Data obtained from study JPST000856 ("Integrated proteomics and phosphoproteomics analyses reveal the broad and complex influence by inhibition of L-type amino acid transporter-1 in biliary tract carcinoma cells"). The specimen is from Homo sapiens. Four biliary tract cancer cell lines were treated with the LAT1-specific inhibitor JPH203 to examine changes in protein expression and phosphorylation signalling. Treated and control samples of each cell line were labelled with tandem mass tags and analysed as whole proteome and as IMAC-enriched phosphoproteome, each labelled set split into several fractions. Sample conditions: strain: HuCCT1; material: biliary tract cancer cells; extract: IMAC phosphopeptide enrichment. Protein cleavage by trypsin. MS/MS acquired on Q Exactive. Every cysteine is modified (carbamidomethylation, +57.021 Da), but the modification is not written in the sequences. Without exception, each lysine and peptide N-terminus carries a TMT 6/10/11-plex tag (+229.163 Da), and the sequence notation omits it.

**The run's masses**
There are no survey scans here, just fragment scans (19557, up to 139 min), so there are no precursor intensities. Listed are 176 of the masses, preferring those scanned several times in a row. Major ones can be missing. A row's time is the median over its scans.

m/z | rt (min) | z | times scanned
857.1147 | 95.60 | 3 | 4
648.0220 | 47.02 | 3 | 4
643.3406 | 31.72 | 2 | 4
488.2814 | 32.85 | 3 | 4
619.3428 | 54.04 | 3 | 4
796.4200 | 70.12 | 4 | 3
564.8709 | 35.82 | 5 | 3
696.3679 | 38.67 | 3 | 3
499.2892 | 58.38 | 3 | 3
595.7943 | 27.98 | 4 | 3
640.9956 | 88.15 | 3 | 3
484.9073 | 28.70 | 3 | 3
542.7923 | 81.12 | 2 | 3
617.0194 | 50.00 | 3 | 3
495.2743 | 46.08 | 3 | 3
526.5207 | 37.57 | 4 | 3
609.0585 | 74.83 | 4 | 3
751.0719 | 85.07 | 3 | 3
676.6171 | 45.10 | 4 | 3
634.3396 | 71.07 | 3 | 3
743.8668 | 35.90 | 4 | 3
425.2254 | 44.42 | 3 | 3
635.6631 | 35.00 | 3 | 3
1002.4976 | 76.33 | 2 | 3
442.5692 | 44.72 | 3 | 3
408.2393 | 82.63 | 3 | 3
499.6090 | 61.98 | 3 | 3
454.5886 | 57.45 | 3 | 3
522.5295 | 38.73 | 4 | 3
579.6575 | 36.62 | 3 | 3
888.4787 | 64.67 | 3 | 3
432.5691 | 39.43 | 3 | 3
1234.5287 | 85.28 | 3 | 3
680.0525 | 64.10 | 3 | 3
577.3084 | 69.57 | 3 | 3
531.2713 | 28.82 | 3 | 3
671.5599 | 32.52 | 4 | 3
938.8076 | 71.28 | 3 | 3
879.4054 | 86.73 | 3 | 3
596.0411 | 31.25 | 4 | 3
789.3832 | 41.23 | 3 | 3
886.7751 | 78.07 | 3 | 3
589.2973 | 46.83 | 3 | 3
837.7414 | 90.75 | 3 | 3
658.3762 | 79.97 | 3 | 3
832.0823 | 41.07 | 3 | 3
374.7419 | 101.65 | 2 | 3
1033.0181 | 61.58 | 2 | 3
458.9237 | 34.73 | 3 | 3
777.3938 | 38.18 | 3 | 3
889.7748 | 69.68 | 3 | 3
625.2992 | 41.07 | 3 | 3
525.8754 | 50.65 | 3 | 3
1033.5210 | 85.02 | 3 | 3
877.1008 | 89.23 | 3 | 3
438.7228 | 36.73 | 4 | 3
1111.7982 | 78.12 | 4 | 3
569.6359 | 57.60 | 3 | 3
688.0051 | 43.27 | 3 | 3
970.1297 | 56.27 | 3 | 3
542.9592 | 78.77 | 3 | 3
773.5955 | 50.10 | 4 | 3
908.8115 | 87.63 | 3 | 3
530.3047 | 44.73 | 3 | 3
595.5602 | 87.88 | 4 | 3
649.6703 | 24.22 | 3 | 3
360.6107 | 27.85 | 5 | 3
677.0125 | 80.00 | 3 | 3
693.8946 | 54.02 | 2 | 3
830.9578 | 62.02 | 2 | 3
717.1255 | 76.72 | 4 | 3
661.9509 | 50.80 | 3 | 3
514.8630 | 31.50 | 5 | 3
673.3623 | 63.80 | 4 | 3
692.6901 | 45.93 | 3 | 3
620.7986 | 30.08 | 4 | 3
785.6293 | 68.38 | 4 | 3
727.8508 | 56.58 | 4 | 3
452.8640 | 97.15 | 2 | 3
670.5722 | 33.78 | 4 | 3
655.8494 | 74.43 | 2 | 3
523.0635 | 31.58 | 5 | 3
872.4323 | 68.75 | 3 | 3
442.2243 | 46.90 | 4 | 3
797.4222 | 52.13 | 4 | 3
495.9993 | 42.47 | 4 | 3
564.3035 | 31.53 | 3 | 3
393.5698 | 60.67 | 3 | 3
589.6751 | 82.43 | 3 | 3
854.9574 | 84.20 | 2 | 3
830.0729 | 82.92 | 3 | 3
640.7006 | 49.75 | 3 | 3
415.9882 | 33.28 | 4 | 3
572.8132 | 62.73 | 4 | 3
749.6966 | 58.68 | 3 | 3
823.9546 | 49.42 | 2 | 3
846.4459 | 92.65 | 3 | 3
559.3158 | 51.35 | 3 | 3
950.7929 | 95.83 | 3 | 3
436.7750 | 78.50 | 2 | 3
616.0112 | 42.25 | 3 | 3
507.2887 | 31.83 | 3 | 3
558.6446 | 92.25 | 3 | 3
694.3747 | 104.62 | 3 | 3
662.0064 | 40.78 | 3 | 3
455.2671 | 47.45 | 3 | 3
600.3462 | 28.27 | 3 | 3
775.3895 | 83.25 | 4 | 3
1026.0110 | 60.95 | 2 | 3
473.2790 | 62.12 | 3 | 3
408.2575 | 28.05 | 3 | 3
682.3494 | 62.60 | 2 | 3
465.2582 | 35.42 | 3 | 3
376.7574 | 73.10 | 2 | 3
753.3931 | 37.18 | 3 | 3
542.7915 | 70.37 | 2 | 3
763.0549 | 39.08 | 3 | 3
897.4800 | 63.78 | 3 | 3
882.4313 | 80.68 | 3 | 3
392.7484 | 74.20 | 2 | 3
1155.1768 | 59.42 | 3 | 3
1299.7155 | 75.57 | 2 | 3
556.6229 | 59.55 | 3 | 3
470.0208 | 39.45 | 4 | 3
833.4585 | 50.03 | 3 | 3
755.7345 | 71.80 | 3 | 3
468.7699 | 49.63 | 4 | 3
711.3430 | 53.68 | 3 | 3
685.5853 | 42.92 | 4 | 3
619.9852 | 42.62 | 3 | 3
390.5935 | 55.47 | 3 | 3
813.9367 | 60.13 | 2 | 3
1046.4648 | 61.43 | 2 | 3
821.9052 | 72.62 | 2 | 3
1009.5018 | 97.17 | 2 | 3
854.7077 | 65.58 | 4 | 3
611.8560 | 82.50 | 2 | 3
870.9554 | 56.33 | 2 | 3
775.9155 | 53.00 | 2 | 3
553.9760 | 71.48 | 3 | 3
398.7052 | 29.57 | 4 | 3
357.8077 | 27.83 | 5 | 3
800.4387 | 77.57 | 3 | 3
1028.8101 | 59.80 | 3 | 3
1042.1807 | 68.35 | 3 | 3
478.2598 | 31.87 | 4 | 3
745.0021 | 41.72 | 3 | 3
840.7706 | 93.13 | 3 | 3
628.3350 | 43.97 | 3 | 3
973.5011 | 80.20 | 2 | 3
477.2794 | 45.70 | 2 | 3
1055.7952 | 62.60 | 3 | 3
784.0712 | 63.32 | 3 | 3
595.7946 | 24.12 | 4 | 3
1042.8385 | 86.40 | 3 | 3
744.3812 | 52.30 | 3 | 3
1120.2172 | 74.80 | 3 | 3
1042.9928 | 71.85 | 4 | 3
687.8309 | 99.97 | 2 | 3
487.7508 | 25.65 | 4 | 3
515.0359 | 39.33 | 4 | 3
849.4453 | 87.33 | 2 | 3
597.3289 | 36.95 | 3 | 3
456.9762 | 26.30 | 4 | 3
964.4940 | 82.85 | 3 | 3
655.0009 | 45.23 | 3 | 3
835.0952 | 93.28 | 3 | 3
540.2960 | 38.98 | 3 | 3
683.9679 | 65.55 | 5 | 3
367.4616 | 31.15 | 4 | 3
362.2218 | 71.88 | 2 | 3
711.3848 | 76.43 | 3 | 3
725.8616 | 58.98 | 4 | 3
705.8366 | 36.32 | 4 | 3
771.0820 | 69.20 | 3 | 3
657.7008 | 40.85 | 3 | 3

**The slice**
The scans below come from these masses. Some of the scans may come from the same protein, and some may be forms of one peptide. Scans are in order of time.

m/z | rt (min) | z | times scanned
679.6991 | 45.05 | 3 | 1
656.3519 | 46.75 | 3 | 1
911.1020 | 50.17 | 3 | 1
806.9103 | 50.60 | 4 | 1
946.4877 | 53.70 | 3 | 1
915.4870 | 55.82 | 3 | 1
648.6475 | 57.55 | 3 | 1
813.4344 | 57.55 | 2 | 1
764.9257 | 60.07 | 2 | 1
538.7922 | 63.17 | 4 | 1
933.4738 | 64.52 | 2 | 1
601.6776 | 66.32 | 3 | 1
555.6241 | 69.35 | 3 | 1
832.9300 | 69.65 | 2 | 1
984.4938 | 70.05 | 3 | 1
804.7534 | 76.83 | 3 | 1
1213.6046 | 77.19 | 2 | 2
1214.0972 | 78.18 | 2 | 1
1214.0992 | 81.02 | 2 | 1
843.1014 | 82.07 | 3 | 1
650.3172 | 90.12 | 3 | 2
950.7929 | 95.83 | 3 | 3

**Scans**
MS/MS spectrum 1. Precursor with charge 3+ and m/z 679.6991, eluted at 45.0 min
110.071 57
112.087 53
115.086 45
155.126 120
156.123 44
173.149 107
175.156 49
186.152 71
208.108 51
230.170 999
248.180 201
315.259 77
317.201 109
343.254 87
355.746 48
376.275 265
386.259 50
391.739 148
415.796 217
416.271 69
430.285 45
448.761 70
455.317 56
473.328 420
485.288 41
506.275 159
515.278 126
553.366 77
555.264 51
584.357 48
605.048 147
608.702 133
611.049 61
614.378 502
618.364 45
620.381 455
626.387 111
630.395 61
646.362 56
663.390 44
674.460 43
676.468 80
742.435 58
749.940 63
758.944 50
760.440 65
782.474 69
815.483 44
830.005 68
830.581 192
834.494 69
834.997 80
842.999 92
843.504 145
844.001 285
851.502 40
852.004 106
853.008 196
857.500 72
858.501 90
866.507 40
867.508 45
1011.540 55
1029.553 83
Fragment assignments: 376.275 is y1 | 830.581 is y3 | 415.796 is y3^2 | 343.254 is b1 | 430.285 is b2 | 646.362 is b4 | 555.264 is b8-H3PO4^2 | 315.259 is a1 | 618.364 is a4 | 112.087 is imm(R-NH3) | 230.170 is tag ion
Possible sequences:
  ISSERS[Phospho]GT[Phospho]PKK - medium
  ISS[Phospho]ERSGT[Phospho]PKK - very low
These differ only in where the modification sits.

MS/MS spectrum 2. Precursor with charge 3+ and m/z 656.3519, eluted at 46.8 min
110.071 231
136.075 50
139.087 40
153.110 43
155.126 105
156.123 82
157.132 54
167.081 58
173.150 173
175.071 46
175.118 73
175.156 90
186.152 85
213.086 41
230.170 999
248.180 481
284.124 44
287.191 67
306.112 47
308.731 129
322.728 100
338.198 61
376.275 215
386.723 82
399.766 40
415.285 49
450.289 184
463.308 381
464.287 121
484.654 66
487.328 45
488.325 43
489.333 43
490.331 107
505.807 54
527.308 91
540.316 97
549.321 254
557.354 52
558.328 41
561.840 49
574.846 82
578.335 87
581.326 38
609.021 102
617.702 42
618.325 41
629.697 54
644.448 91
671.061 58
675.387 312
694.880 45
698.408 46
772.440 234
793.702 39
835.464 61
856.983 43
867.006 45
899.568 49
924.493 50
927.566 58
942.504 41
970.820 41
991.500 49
Fragment assignments: 376.275 is y1 | 463.308 is y2 | 578.335 is y3 | 675.387 is y4 | 338.198 is y4^2 | 772.440 is y5 | 386.723 is y5^2 | 287.191 is b1 | 644.448 is b2 | 322.728 is b2^2 | 399.766 is b4^2 | 927.566 is b5 | 464.287 is b5^2 | 942.504 is y7-H3PO4 | 505.807 is b6-H3PO4^2 | 549.321 is b7-H3PO4^2 | 899.568 is a5 | 284.124 is internal PGE | 230.170 is tag ion
Possible sequences:
  GKPGET[Phospho]SPPDSK - low
  GKPGETS[Phospho]PPDSK - low
These differ only in where the modification sits.

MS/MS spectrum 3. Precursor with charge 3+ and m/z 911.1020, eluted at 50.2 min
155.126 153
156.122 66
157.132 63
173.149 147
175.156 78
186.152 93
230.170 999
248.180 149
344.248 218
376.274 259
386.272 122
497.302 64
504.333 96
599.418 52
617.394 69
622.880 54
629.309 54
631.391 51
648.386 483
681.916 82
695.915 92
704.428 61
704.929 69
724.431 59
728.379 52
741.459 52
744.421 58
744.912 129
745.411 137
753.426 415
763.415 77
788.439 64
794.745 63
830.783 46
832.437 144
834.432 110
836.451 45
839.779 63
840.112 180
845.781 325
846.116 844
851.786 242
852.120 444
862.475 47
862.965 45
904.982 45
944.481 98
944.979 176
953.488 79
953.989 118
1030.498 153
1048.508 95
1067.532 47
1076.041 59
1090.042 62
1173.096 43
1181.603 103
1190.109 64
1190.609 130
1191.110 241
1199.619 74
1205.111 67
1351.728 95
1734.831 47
Fragment assignments: 376.274 is y1 | 504.333 is y2 | 648.386 is y4 | 763.415 is y5 | 386.272 is b1 | 741.459 is b4 | 631.391 is b6^2 | 695.915 is b7^2 | 753.426 is b8^2 | 745.411 is y5-H2O | 832.437 is y6-H3PO4 | 497.302 is b2-NH3 | 724.431 is b4-NH3 | 622.880 is b6-NH3^2 | 744.421 is b8-H2O^2 | 744.912 is b8-NH3^2 | 599.418 is a3 | 230.170 is tag ion
Possible sequences:
  RQINYKEDS[Phospho]ES[Phospho]DGSQK - fairly high

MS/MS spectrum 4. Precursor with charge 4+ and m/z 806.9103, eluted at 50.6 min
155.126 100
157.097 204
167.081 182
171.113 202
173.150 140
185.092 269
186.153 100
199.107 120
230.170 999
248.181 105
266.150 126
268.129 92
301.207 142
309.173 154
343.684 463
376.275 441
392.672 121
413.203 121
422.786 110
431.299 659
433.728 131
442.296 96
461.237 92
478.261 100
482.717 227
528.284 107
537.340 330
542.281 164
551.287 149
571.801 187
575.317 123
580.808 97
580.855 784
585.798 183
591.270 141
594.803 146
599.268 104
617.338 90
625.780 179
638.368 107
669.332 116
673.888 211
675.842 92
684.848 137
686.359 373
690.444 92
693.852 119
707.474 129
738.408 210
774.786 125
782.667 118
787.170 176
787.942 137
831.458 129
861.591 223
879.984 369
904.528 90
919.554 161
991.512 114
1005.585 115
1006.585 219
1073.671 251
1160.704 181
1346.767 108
Fragment assignments: 376.275 is y1 | 861.591 is y3 | 431.299 is y3^2 | 1073.671 is y5 | 537.340 is y5^2 | 1160.704 is y6 | 580.855 is y6^2 | 638.368 is y7^2 | 1346.767 is y8 | 673.888 is y8^2 | 738.408 is y9^2 | 787.942 is y10^2 | 831.458 is y11^2 | 879.984 is y12^2 | 301.207 is b1 | 461.237 is b2 | 617.338 is b3 | 309.173 is b3^2 | 392.672 is b4^2 | 591.270 is b8^2 | 422.786 is y3-NH3^2 | 686.359 is b4-H3PO4 | 343.684 is b4-H3PO4^2 | 482.717 is b6-H2O^2 | 542.281 is b8-H3PO4^2 | 585.798 is b9-H3PO4^2 | 625.780 is b9-H2O^2 | 684.848 is b11-H3PO4^2 | 157.097 is internal SP-CO | 167.081 is internal SP-H2O | 171.113 is internal PT-CO | 185.092 is internal SP | 199.107 is internal PT | 413.203 is internal PSVE | 599.268 is internal PSVEAD | 230.170 is tag ion
Possible sequences:
  ACRS[Phospho]PTAQSPTPSVEADSPDQKK - high

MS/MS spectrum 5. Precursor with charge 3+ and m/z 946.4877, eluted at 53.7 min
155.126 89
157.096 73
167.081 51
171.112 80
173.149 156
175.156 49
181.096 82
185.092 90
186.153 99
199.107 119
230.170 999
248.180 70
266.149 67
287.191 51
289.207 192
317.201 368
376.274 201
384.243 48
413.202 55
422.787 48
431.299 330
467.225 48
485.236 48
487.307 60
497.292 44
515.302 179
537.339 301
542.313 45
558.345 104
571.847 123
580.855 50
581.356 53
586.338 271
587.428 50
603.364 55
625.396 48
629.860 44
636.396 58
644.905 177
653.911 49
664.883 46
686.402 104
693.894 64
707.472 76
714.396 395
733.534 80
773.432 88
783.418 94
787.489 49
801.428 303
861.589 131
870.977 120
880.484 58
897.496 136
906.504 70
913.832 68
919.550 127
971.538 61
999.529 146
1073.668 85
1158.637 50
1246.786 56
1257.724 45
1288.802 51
Relative to scan 4, this peptide measures about 387.17 Da lighter. The peaks in common include that scan's y1, y3, y3^2, y5 and y5^2.
Fragment assignments: 376.274 is y1 | 733.534 is y2 | 861.589 is y3 | 431.299 is y3^2 | 1073.668 is y5 | 537.339 is y5^2 | 317.201 is b1 | 515.302 is b3 | 586.338 is b4 | 714.396 is b5 | 801.428 is b6 | 999.529 is b8 | 422.787 is y3-NH3^2 | 571.847 is y6-H3PO4^2 | 1257.724 is y7-H3PO4 | 664.883 is y8-H3PO4^2 | 870.977 is y12-H3PO4^2 | 497.292 is b3-H2O | 783.418 is b6-H2O | 289.207 is a1 | 487.307 is a3 | 558.345 is a4 | 686.402 is a5 | 773.432 is a6 | 971.538 is a8 | 913.832 is p-H3PO4^3 | 157.096 is internal SP-CO | 167.081 is internal SP-H2O | 171.112 is internal PT-CO | 181.096 is internal PT-H2O | 185.092 is internal SP | 199.107 is internal PT | 413.202 is internal PSVE | 485.236 is internal PTAQS | 230.170 is tag ion
Possible sequences:
  SPTAQSPTPSVEADS[Phospho]PDQKK - high

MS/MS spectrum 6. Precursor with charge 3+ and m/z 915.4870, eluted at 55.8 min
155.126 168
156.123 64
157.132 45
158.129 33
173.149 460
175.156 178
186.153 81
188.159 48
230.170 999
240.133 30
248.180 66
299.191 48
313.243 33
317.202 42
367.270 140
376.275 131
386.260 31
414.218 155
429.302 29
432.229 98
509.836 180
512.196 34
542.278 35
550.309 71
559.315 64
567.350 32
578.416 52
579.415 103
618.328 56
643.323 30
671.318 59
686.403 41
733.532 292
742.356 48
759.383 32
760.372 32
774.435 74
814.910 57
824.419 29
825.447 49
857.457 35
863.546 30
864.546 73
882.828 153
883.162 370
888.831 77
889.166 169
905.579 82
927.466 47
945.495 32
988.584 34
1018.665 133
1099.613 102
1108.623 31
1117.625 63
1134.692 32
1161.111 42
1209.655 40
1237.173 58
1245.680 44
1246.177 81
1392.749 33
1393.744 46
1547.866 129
Fragment assignments: 376.275 is y1 | 733.532 is y2 | 367.270 is y2^2 | 905.579 is y4 | 1018.665 is y5 | 509.836 is y5^2 | 567.350 is y6^2 | 1547.866 is y10 | 774.435 is y10^2 | 988.584 is y12^2 | 512.196 is b2 | 1108.623 is y14-NH3^2 | 414.218 is b2-H3PO4 | 542.278 is b3-H3PO4 | 671.318 is b4-H3PO4 | 742.356 is b5-H3PO4 | 1099.613 is b6-H3PO4 | 550.309 is b6-H3PO4^2 | 814.910 is b11-H3PO4^2 | 882.828 is p-H3PO4^3 | 686.403 is internal QEAK | 230.170 is tag ion | 883.162 is p-H3PO4^3 iso1
Possible sequences:
  S[Phospho]DQEAKPSTEDLGDKK - high

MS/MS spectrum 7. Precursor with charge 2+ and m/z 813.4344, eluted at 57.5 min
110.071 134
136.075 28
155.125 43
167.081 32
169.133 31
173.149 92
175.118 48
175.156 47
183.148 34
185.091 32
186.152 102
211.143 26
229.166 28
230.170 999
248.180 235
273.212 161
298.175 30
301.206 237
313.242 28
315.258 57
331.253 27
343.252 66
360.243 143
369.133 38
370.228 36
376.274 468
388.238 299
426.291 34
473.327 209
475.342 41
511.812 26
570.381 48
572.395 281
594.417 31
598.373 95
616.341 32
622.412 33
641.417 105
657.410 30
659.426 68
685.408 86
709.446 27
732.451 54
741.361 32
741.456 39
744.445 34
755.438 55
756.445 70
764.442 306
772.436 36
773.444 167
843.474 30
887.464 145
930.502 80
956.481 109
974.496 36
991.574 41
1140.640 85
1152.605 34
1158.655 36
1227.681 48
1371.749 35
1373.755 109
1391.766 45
Fragment assignments: 376.274 is y1 | 475.342 is y2 | 572.395 is y3 | 301.206 is b1 | 388.238 is b2 | 598.373 is b4 | 685.408 is b5 | 772.436 is b6 | 887.464 is b7 | 641.417 is y4-H3PO4 | 756.445 is y5-H3PO4 | 843.474 is y6-H3PO4 | 930.502 is y7-H3PO4 | 1140.640 is y9-H3PO4 | 1227.681 is y10-H3PO4 | 370.228 is b2-H2O | 956.481 is b8-H3PO4 | 1152.605 is b10-H3PO4 | 273.212 is a1 | 360.243 is a2 | 570.381 is a4 | 657.410 is a5 | 744.445 is a6 | 764.442 is p-H3PO4^2 | 167.081 is internal SP-H2O | 183.148 is internal PL-CO | 185.091 is internal SP | 211.143 is internal PL | 298.175 is internal SPL | 230.170 is tag ion
Possible sequences:
  ASPLSSDS[Phospho]PVK - high

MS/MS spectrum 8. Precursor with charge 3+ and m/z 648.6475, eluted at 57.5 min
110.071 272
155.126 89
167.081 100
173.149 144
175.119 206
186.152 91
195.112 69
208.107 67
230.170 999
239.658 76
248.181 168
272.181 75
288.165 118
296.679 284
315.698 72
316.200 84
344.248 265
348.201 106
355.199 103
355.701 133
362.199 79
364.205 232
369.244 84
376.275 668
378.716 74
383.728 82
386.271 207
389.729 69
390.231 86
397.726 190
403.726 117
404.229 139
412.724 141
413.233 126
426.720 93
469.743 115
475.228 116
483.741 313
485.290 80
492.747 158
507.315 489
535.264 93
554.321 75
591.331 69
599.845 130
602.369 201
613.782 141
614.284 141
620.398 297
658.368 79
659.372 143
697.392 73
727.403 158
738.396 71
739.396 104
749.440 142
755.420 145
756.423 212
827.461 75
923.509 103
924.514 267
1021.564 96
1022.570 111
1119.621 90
Fragment assignments: 376.275 is y1 | 507.315 is y2 | 620.398 is y3 | 749.440 is y4 | 386.271 is b1 | 296.679 is b3-H3PO4^2 | 362.199 is b4-H3PO4^2 | 426.720 is b5-H3PO4^2 | 483.741 is b6-H3PO4^2 | 613.782 is b8-H3PO4^2 | 110.071 is imm(H) | 230.170 is tag ion | 614.284 is b8-H3PO4^2 iso1
Possible sequences:
  RHS[Phospho]MENMELMK - high

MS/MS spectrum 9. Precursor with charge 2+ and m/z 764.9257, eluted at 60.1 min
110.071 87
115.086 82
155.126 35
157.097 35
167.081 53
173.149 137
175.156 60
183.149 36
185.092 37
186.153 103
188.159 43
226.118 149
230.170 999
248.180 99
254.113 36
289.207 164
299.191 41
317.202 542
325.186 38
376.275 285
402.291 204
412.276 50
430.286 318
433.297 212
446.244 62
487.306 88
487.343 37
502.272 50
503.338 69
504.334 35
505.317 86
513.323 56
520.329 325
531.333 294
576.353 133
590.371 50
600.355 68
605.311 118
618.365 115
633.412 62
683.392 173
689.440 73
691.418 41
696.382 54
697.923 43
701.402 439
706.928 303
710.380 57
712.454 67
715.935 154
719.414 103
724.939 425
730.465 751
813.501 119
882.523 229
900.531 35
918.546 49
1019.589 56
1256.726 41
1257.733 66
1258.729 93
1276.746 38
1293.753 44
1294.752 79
Fragment assignments: 376.275 is y1 | 433.297 is y2 | 520.329 is y3 | 633.412 is y4 | 730.465 is y5 | 317.202 is b1 | 430.286 is b2 | 531.333 is b3 | 618.365 is b4 | 712.454 is y5-H2O | 813.501 is y6-H3PO4 | 900.531 is y7-H3PO4 | 412.276 is b2-H2O | 513.323 is b3-H2O | 600.355 is b4-H2O | 701.402 is b5-H3PO4 | 289.207 is a1 | 402.291 is a2 | 503.338 is a3 | 590.371 is a4 | 715.935 is p-H3PO4^2 | 230.170 is tag ion
Possible sequences:
  SITST[Phospho]PLSGK - high

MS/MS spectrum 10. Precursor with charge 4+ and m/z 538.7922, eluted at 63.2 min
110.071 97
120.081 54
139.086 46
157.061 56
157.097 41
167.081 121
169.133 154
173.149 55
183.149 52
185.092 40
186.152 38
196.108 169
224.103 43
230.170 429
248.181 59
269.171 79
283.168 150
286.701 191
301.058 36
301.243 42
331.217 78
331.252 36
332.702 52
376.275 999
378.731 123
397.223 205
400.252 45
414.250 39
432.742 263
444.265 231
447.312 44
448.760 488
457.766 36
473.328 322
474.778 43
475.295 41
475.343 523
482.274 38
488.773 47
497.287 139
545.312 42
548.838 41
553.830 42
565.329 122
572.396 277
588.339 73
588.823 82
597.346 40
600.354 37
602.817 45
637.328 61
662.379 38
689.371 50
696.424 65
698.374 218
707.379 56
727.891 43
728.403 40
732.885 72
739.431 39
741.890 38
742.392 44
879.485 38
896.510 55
Relative to scan 7, this peptide measures about 526.29 Da heavier. The peaks in common include that scan's y1, y2 and y3.
Fragment assignments: 376.275 is y1 | 475.343 is y2 | 572.396 is y3 | 286.701 is y3^2 | 444.265 is b2 | 600.354 is b4 | 378.731 is b5^2 | 414.250 is b6^2 | 602.817 is b9^2 | 739.431 is b5-NH3 | 896.510 is b7-H3PO4 | 448.760 is b7-H3PO4^2 | 497.287 is b8-H3PO4^2 | 553.830 is b9-H3PO4^2 | 597.346 is b10-H3PO4^2 | 637.328 is b10-H2O^2 | 698.374 is b12-H3PO4^2 | 741.890 is b13-H3PO4^2 | 301.243 is a1 | 157.097 is internal VG | 167.081 is internal SP-H2O | 185.092 is internal SP | 230.170 is tag ion | 742.392 is b13-H3PO4^2 iso1
Possible sequences:
  VDVGRAS[Phospho]PLSSDSPVK - high

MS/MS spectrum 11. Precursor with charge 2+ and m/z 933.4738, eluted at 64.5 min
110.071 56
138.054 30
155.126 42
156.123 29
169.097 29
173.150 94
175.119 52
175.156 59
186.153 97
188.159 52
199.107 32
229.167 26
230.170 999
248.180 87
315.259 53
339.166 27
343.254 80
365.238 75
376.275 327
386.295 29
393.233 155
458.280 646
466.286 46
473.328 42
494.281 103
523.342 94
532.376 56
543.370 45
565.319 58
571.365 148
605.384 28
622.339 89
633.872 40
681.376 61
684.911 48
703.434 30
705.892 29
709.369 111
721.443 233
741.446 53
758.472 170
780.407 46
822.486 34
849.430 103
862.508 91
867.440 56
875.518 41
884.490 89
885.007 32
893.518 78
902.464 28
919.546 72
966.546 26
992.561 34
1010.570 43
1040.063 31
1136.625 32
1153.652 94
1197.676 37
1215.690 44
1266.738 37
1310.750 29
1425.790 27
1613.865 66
Fragment assignments: 376.275 is y1 | 523.342 is y2 | 721.443 is y4 | 822.486 is y5 | 919.546 is y6 | 393.233 is b1 | 494.281 is b2 | 565.319 is b3 | 622.339 is b4 | 709.369 is b5 | 780.407 is b6 | 703.434 is y4-H2O | 849.430 is b7-H3PO4 | 365.238 is a1 | 466.286 is a2 | 681.376 is a5 | 884.490 is p-H3PO4^2 | 230.170 is tag ion
Possible sequences:
  YTAGSAS[Phospho]PTPTFK - fairly high
  YTAGSASPT[Phospho]PTFK - very low
These differ only in where the modification sits.

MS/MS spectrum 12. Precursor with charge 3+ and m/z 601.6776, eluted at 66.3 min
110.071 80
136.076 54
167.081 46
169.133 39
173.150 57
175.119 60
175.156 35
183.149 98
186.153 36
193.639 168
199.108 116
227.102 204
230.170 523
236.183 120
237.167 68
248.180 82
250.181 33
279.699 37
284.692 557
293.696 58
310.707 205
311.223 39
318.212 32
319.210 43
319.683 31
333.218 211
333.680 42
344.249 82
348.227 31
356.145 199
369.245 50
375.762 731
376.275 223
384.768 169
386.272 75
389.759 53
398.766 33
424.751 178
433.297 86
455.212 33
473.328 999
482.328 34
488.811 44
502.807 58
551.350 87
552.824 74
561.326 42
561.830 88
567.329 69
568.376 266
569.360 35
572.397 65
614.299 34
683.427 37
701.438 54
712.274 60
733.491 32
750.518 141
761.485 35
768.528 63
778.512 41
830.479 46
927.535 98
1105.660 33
Fragment assignments: 376.275 is y1 | 473.328 is y2 | 237.167 is y2^2 | 572.397 is y3 | 701.438 is y4 | 830.479 is y5 | 927.535 is y6 | 386.272 is b1 | 193.639 is b1^2 | 250.181 is b2^2 | 333.680 is b3^2 | 683.427 is y4-H2O | 482.328 is b2-NH3 | 568.376 is b3-H3PO4 | 284.692 is b3-H3PO4^2 | 333.218 is b4-H3PO4^2 | 778.512 is b5-H3PO4 | 389.759 is b5-H3PO4^2 | 502.807 is b7-H3PO4^2 | 567.329 is b8-H3PO4^2 | 199.108 is internal PE-CO | 227.102 is internal PE | 356.145 is internal PEE | 455.212 is internal PEEV | 230.170 is tag ion
Possible sequences:
  RLS[Phospho]PIPEEVPK - high

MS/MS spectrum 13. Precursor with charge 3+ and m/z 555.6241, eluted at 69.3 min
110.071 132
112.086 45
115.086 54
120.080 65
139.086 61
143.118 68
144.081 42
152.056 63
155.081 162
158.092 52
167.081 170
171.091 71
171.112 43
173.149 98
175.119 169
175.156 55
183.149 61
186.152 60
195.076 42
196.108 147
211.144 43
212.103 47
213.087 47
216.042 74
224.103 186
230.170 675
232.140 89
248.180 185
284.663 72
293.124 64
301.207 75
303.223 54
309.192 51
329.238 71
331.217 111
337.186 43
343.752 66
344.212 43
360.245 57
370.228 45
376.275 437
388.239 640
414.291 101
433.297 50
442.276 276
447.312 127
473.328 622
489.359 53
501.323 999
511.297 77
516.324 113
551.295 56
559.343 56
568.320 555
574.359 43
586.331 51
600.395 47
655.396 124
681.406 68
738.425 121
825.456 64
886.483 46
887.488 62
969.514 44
Fragment assignments: 175.119 is y1 | 232.140 is y2 | 442.276 is y4 | 331.217 is b1 | 388.239 is b2 | 501.323 is b3 | 655.396 is b5 | 886.483 is b8 | 158.092 is y1-NH3 | 511.297 is y5-H3PO4 | 568.320 is y6-H3PO4 | 284.663 is y6-H3PO4^2 | 681.406 is y7-H3PO4 | 738.425 is y8-H3PO4 | 825.456 is y9-H3PO4 | 969.514 is y11-H3PO4 | 370.228 is b2-H2O | 303.223 is a1 | 360.245 is a2 | 473.328 is a3 | 143.118 is internal GI-CO | 155.081 is internal PG | 171.112 is internal GI | 183.149 is internal IP-CO | 211.144 is internal IP | 112.086 is imm(R-NH3) | 230.170 is tag ion
Possible sequences:
  TGIPGSSGLGS[Phospho]PLGR - high

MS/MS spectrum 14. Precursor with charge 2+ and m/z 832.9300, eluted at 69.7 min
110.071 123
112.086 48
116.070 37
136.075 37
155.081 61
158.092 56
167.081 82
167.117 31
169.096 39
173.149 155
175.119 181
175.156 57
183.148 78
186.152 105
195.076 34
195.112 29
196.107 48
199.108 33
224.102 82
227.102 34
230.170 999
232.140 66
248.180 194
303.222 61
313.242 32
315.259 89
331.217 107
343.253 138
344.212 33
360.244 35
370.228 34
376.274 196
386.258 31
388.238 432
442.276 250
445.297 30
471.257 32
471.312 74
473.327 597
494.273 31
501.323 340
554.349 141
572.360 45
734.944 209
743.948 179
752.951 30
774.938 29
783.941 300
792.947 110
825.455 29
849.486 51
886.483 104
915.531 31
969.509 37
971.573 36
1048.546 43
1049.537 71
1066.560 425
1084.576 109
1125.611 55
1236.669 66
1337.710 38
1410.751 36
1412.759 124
The same neutral mass as scan 13, in a different charge state and at about the same time. The peaks in common include that scan's b1, b2, b3, b8, y1, y2 and y4.
Fragment assignments: 175.119 is y1 | 232.140 is y2 | 442.276 is y4 | 331.217 is b1 | 388.238 is b2 | 501.323 is b3 | 886.483 is b8 | 158.092 is y1-NH3 | 825.455 is y9-H3PO4 | 969.509 is y11-H3PO4 | 1066.560 is y12-H3PO4 | 1236.669 is y14-H3PO4 | 370.228 is b2-H2O | 1125.611 is b11-H3PO4 | 303.222 is a1 | 360.244 is a2 | 473.327 is a3 | 783.941 is p-H3PO4^2 | 155.081 is internal PG | 112.086 is imm(R-NH3) | 230.170 is tag ion
Possible sequences:
  TGIPGSSGLGS[Phospho]PLGR - high

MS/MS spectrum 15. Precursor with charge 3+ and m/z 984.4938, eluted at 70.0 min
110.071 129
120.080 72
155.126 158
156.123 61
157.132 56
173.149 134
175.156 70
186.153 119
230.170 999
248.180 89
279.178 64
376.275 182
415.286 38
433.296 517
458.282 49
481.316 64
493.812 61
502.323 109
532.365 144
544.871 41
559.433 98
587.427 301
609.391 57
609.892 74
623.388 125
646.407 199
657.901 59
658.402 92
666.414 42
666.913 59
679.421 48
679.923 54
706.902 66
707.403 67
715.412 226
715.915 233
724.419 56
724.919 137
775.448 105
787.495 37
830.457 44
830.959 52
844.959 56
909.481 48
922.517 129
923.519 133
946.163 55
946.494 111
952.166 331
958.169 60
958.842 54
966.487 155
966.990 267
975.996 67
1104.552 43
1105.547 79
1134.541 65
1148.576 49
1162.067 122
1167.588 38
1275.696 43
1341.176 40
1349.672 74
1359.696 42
Fragment assignments: 376.275 is y1 | 433.296 is y2 | 532.365 is y3 | 646.407 is y4 | 775.448 is y5 | 922.517 is y6 | 587.427 is b1 | 502.323 is b4^2 | 623.388 is b6^2 | 415.286 is y2-H2O | 1148.576 is y8-H2O | 493.812 is b4-NH3^2 | 657.901 is b7-H3PO4^2 | 715.412 is b8-H3PO4^2 | 966.487 is b12-H3PO4^2 | 1104.552 is b14-H3PO4^2 | 559.433 is a1 | 120.080 is imm(F) | 230.170 is tag ion | 658.402 is b7-H3PO4^2 iso1 | 715.915 is b8-H3PO4^2 iso1 | 923.519 is y6 iso1 | 966.990 is b12-H3PO4^2 iso1
Possible sequences:
  KPYRIES[Phospho]DEEEDFENVGK - high

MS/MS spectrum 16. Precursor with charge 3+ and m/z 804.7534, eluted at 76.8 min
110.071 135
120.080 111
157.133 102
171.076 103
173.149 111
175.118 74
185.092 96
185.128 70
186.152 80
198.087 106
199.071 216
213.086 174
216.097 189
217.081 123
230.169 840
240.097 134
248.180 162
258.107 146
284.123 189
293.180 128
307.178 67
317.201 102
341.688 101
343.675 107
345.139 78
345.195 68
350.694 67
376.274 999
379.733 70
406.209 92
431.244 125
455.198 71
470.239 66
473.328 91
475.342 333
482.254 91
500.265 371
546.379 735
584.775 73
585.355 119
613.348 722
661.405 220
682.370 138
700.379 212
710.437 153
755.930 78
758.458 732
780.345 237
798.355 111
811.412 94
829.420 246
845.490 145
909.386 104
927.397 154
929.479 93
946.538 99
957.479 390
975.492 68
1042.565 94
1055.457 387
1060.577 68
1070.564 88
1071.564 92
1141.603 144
Fragment assignments: 376.274 is y1 | 475.342 is y2 | 546.379 is y3 | 661.405 is y4 | 758.458 is y5 | 379.733 is y5^2 | 845.490 is y6 | 946.538 is y7 | 1060.577 is y8 | 317.201 is b1 | 431.244 is b2 | 798.355 is b5 | 927.397 is b6 | 1055.457 is b7 | 1042.565 is y8-H2O | 500.265 is b3-H3PO4 | 613.348 is b4-H3PO4 | 700.379 is b5-H3PO4 | 780.345 is b5-H2O | 829.420 is b6-H3PO4 | 909.386 is b6-H2O | 957.479 is b7-H3PO4 | 1070.564 is b8-H3PO4 | 1141.603 is b9-H3PO4 | 157.133 is internal LA-CO | 185.092 is internal SP | 185.128 is internal LA | 198.087 is internal NT-H2O | 199.071 is internal SE-H2O | 213.086 is internal PD | 216.097 is internal NT | 217.081 is internal SE | 240.097 is internal EQ-H2O | 258.107 is internal EQ | 284.123 is internal PDA | 345.139 is internal SEQ | 230.169 is tag ion | 1071.564 is b8-H3PO4 iso1
Possible sequences:
  SNS[Phospho]LSEQLAINTSPDAVK - high

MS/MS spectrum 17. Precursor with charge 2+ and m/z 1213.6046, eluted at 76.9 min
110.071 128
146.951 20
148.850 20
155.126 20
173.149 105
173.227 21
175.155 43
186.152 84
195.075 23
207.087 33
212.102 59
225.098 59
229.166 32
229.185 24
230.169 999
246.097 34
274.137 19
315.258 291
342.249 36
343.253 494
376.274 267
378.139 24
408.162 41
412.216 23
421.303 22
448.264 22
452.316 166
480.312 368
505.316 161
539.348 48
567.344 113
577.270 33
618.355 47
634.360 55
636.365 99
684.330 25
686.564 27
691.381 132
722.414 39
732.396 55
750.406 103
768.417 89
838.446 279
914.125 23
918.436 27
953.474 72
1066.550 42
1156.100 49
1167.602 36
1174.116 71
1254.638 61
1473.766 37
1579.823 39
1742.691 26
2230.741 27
Fragment assignments: 376.274 is y1 | 505.316 is y2 | 634.360 is y3 | 691.381 is y4 | 838.446 is y5 | 953.474 is y6 | 1066.550 is y7 | 1167.602 is y8 | 1254.638 is y9 | 343.253 is b1 | 480.312 is b2 | 567.344 is b3 | 636.365 is b4-H3PO4 | 750.406 is b5-H3PO4 | 315.258 is a1 | 452.316 is a2 | 539.348 is a3 | 207.087 is internal HS-H2O | 212.102 is internal NP | 225.098 is internal HS | 412.216 is internal PNLS | 110.071 is imm(H) | 230.169 is tag ion
Possible sequences:
  LHSS[Phospho]NPNLSTLDFGEEK - medium
  LHSSNPNLS[Phospho]TLDFGEEK - very low
These differ only in where the modification sits.

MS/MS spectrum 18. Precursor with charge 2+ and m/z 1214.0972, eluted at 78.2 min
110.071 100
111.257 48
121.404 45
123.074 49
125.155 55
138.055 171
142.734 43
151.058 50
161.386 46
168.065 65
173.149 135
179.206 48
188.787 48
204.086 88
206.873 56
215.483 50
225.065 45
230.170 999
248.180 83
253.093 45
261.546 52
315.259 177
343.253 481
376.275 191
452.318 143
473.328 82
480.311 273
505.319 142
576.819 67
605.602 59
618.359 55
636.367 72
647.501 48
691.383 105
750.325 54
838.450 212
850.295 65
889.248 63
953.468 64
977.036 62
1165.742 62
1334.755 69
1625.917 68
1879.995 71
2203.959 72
Fragment assignments: 376.275 is y1 | 505.319 is y2 | 691.383 is y4 | 838.450 is y5 | 953.468 is y6 | 343.253 is b1 | 480.311 is b2 | 636.367 is b4-H3PO4 | 315.259 is a1 | 452.318 is a2 | 110.071 is imm(H) | 230.170 is tag ion
Possible sequences:
  LHSS[Phospho]NPNLSTLDFGEEK isolated at M+1 - low
  LHSSNPNLS[Phospho]TLDFGEEK isolated at M+1 - very low
  LHS[Phospho]SNPNLSTLDFGEEK isolated at M+1 - very low
  LHSSNPNLST[Phospho]LDFGEEK isolated at M+1 - very low
These differ only in where the modification sits.

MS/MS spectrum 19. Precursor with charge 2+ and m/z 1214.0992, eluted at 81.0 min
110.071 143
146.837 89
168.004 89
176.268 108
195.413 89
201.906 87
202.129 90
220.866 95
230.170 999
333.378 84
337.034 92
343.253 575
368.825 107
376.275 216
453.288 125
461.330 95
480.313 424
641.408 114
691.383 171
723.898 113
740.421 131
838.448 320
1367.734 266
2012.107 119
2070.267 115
Fragment assignments: 376.275 is y1 | 691.383 is y4 | 838.448 is y5 | 1367.734 is y10 | 343.253 is b1 | 480.313 is b2 | 110.071 is imm(H) | 230.170 is tag ion
Possible sequences:
  LHSS[Phospho]NPNLSTLDFGEEK isolated at M+1 - low
  LHS[Phospho]SNPNLSTLDFGEEK isolated at M+1 - very low
  LHS[Phospho]SNPN[Deamidated]LSTLDFGEEK - very low
  LHSSNPNLS[Phospho]TLDFGEEK isolated at M+1 - very low

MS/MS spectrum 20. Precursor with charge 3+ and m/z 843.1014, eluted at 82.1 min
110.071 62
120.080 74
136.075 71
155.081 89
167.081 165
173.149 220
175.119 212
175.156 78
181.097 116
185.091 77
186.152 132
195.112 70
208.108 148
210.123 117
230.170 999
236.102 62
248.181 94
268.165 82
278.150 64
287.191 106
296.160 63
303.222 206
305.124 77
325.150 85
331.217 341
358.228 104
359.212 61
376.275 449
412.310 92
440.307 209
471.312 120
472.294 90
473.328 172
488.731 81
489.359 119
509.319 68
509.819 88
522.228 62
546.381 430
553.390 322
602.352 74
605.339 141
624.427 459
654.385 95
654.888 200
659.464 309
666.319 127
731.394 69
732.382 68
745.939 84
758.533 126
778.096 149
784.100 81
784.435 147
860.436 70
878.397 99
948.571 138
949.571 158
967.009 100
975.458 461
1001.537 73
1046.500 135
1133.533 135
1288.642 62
Fragment assignments: 376.275 is y1 | 489.359 is y2 | 546.381 is y3 | 659.464 is y4 | 758.533 is y5 | 358.228 is b1 | 471.312 is b2 | 602.352 is b3 | 731.394 is b4 | 230.170 is tag ion
Possible sequences:
  QLMEQDASSS[Phospho]PSAQVIGLK - low
  QLMEQDAS[Phospho]SSPSAQVIGLK - very low
  QLMEQDASS[Phospho]SPSAQVIGLK - very low
  QLMEQDASSSPS[Phospho]AQVIGLK - very low
These differ only in where the modification sits.

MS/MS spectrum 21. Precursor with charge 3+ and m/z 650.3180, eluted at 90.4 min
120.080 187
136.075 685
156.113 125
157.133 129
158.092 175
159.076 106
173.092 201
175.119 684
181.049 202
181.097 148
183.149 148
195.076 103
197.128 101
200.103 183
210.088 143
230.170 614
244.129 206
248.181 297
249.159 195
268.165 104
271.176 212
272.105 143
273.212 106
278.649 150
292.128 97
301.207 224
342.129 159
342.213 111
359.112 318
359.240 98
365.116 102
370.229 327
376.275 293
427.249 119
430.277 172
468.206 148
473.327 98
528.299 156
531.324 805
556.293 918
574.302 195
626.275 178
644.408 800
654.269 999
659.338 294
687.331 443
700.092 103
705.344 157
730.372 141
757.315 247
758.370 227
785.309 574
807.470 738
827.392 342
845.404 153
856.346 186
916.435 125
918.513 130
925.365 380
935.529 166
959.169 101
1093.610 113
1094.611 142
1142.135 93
Fragment assignments: 175.119 is y1 | 359.240 is y3 | 430.277 is y4 | 531.324 is y5 | 644.408 is y6 | 807.470 is y7 | 935.529 is y8 | 301.207 is b1 | 468.206 is b2 | 654.269 is b4 | 785.309 is b5 | 856.346 is b6 | 158.092 is y1-NH3 | 271.176 is y2-NH3 | 342.213 is y3-NH3 | 574.302 is y11-NH3^2 | 370.229 is b2-H3PO4 | 427.249 is b3-H3PO4 | 556.293 is b4-H3PO4 | 687.331 is b5-H3PO4 | 758.370 is b6-H3PO4 | 845.404 is b7-H3PO4 | 925.365 is b7-H2O | 916.435 is b8-H3PO4 | 273.212 is a1 | 626.275 is a4 | 757.315 is a5 | 159.076 is internal AS | 173.092 is internal TA | 200.103 is internal AQ | 244.129 is internal TAA | 292.128 is internal QY | 136.075 is imm(Y) | 230.170 is tag ion
Possible sequences:
  AS[Phospho]GEMASAQYITAALR - high

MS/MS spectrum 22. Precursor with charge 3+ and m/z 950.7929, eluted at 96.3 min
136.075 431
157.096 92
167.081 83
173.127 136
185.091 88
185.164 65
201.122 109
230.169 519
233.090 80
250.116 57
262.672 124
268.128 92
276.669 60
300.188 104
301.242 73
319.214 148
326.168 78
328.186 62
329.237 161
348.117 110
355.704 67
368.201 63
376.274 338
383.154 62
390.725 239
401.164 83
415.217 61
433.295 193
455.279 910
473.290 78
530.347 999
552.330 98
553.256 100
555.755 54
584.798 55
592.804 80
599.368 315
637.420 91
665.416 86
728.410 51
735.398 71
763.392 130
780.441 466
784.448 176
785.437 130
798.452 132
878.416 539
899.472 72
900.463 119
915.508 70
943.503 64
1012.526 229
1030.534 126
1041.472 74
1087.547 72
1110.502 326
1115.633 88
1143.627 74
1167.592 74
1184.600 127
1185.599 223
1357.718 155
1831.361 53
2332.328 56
Fragment assignments: 376.274 is y1 | 433.295 is y2 | 530.347 is y3 | 329.237 is b1 | 553.256 is b3 | 763.392 is b5 | 878.416 is b6 | 1041.472 is b7 | 599.368 is y4-H3PO4 | 300.188 is y4-H3PO4^2 | 784.448 is y6-H3PO4 | 455.279 is b3-H3PO4 | 552.330 is b4-H3PO4 | 665.416 is b5-H3PO4 | 780.441 is b6-H3PO4 | 943.503 is b7-H3PO4 | 1030.534 is b8-H3PO4 | 1110.502 is b8-H2O | 1143.627 is b9-H3PO4 | 1357.718 is b11-H3PO4 | 301.242 is a1 | 735.398 is a5 | 157.096 is internal PS-CO | 167.081 is internal PS-H2O | 173.127 is internal SL-CO | 185.091 is internal PS | 201.122 is internal SL | 326.168 is internal PLD | 328.186 is internal LVD | 415.217 is internal SLVD | 136.075 is imm(Y) | 230.169 is tag ion
Possible sequences:
  VGS[Phospho]PLDYSLVDLPSTNGQS[Phospho]PGK isolated at M+1 - fairly high

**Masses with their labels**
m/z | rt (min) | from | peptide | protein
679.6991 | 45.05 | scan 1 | ISSERS[Phospho]GT[Phospho]PKK (site uncertain) | RAI14
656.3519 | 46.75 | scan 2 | GKPGET[Phospho]SPPDSK (site uncertain) | RAI14
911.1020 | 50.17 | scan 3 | RQINYKEDS[Phospho]ES[Phospho]DGSQK | RSF1
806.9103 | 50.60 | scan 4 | ACRS[Phospho]PTAQSPTPSVEADSPDQKK | GRAMD2B
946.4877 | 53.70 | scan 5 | SPTAQSPTPSVEADS[Phospho]PDQKK | GRAMD2B
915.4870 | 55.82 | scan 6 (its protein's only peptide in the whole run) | S[Phospho]DQEAKPSTEDLGDKK | SUMO1 (rests on one peptide)
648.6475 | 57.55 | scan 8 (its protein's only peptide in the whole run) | RHS[Phospho]MENMELMK | GPSM2 (rests on one peptide)
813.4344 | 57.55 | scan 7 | ASPLSSDS[Phospho]PVK | C2CD2
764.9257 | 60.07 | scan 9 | SITST[Phospho]PLSGK | RAI14
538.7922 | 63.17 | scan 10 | VDVGRAS[Phospho]PLSSDSPVK | C2CD2
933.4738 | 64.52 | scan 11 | YTAGSAS[Phospho]PTPTFK (site uncertain) | BLTP1
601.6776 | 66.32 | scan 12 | RLS[Phospho]PIPEEVPK | RSF1
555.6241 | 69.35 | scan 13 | TGIPGSSGLGS[Phospho]PLGR | BLTP1
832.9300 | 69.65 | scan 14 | TGIPGSSGLGS[Phospho]PLGR | BLTP1
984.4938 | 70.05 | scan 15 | KPYRIES[Phospho]DEEEDFENVGK | RSF1
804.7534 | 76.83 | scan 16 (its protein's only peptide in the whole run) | SNS[Phospho]LSEQLAINTSPDAVK | FKBP15 (rests on one peptide)
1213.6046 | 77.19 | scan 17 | LHSS[Phospho]NPNLSTLDFGEEK (site uncertain) | OSBPL3
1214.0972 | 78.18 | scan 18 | LHSS[Phospho]NPNLSTLDFGEEK isolated at M+1 (site uncertain) | OSBPL3
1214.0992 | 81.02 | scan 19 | LHSS[Phospho]NPNLSTLDFGEEK isolated at M+1 (modification uncertain) | OSBPL3
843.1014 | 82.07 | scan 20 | QLMEQDASSS[Phospho]PSAQVIGLK (site uncertain) | OSBPL3
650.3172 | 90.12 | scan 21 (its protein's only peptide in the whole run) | AS[Phospho]GEMASAQYITAALR | USP14 (rests on one peptide)
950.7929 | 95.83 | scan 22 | VGS[Phospho]PLDYSLVDLPSTNGQS[Phospho]PGK isolated at M+1 | RSF1

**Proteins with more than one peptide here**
- Scans 1, 2 and 9: 3 peptides of Ankycorbin (RAI14, Q9P0K7). These scans cover residues 262-272, 293-302 and 399-410 of its 980 residues.
- Scans 3, 12, 15 and 22: 4 peptides of Remodeling and spacing factor 1 (RSF1, Q96T23). These scans cover residues 602-612, 1213-1228 and 1339-1378 of its 1441 residues.
- Scans 4 and 5: 2 peptides of GRAM domain-containing protein 2B (GRAMD2B, Q96HH9). These scans cover residues 41-63 of its 432 residues.
- Scans 7 and 10: 2 peptides of C2 domain-containing protein 2 (C2CD2, Q9Y426). These scans cover residues 429-444 of its 696 residues.
- Scans 11, 13 and 14: 2 peptides of Bridge-like lipid transfer protein family member 1 (BLTP1, Q2LD37). These scans cover residues 2597-2609 and 4114-4128 of its 5005 residues.
- Scans 17, 18, 19 and 20: 2 peptides of Oxysterol-binding protein-related protein 3 (OSBPL3, Q9H4L5). These scans cover residues 301-317 and 363-381 of its 887 residues.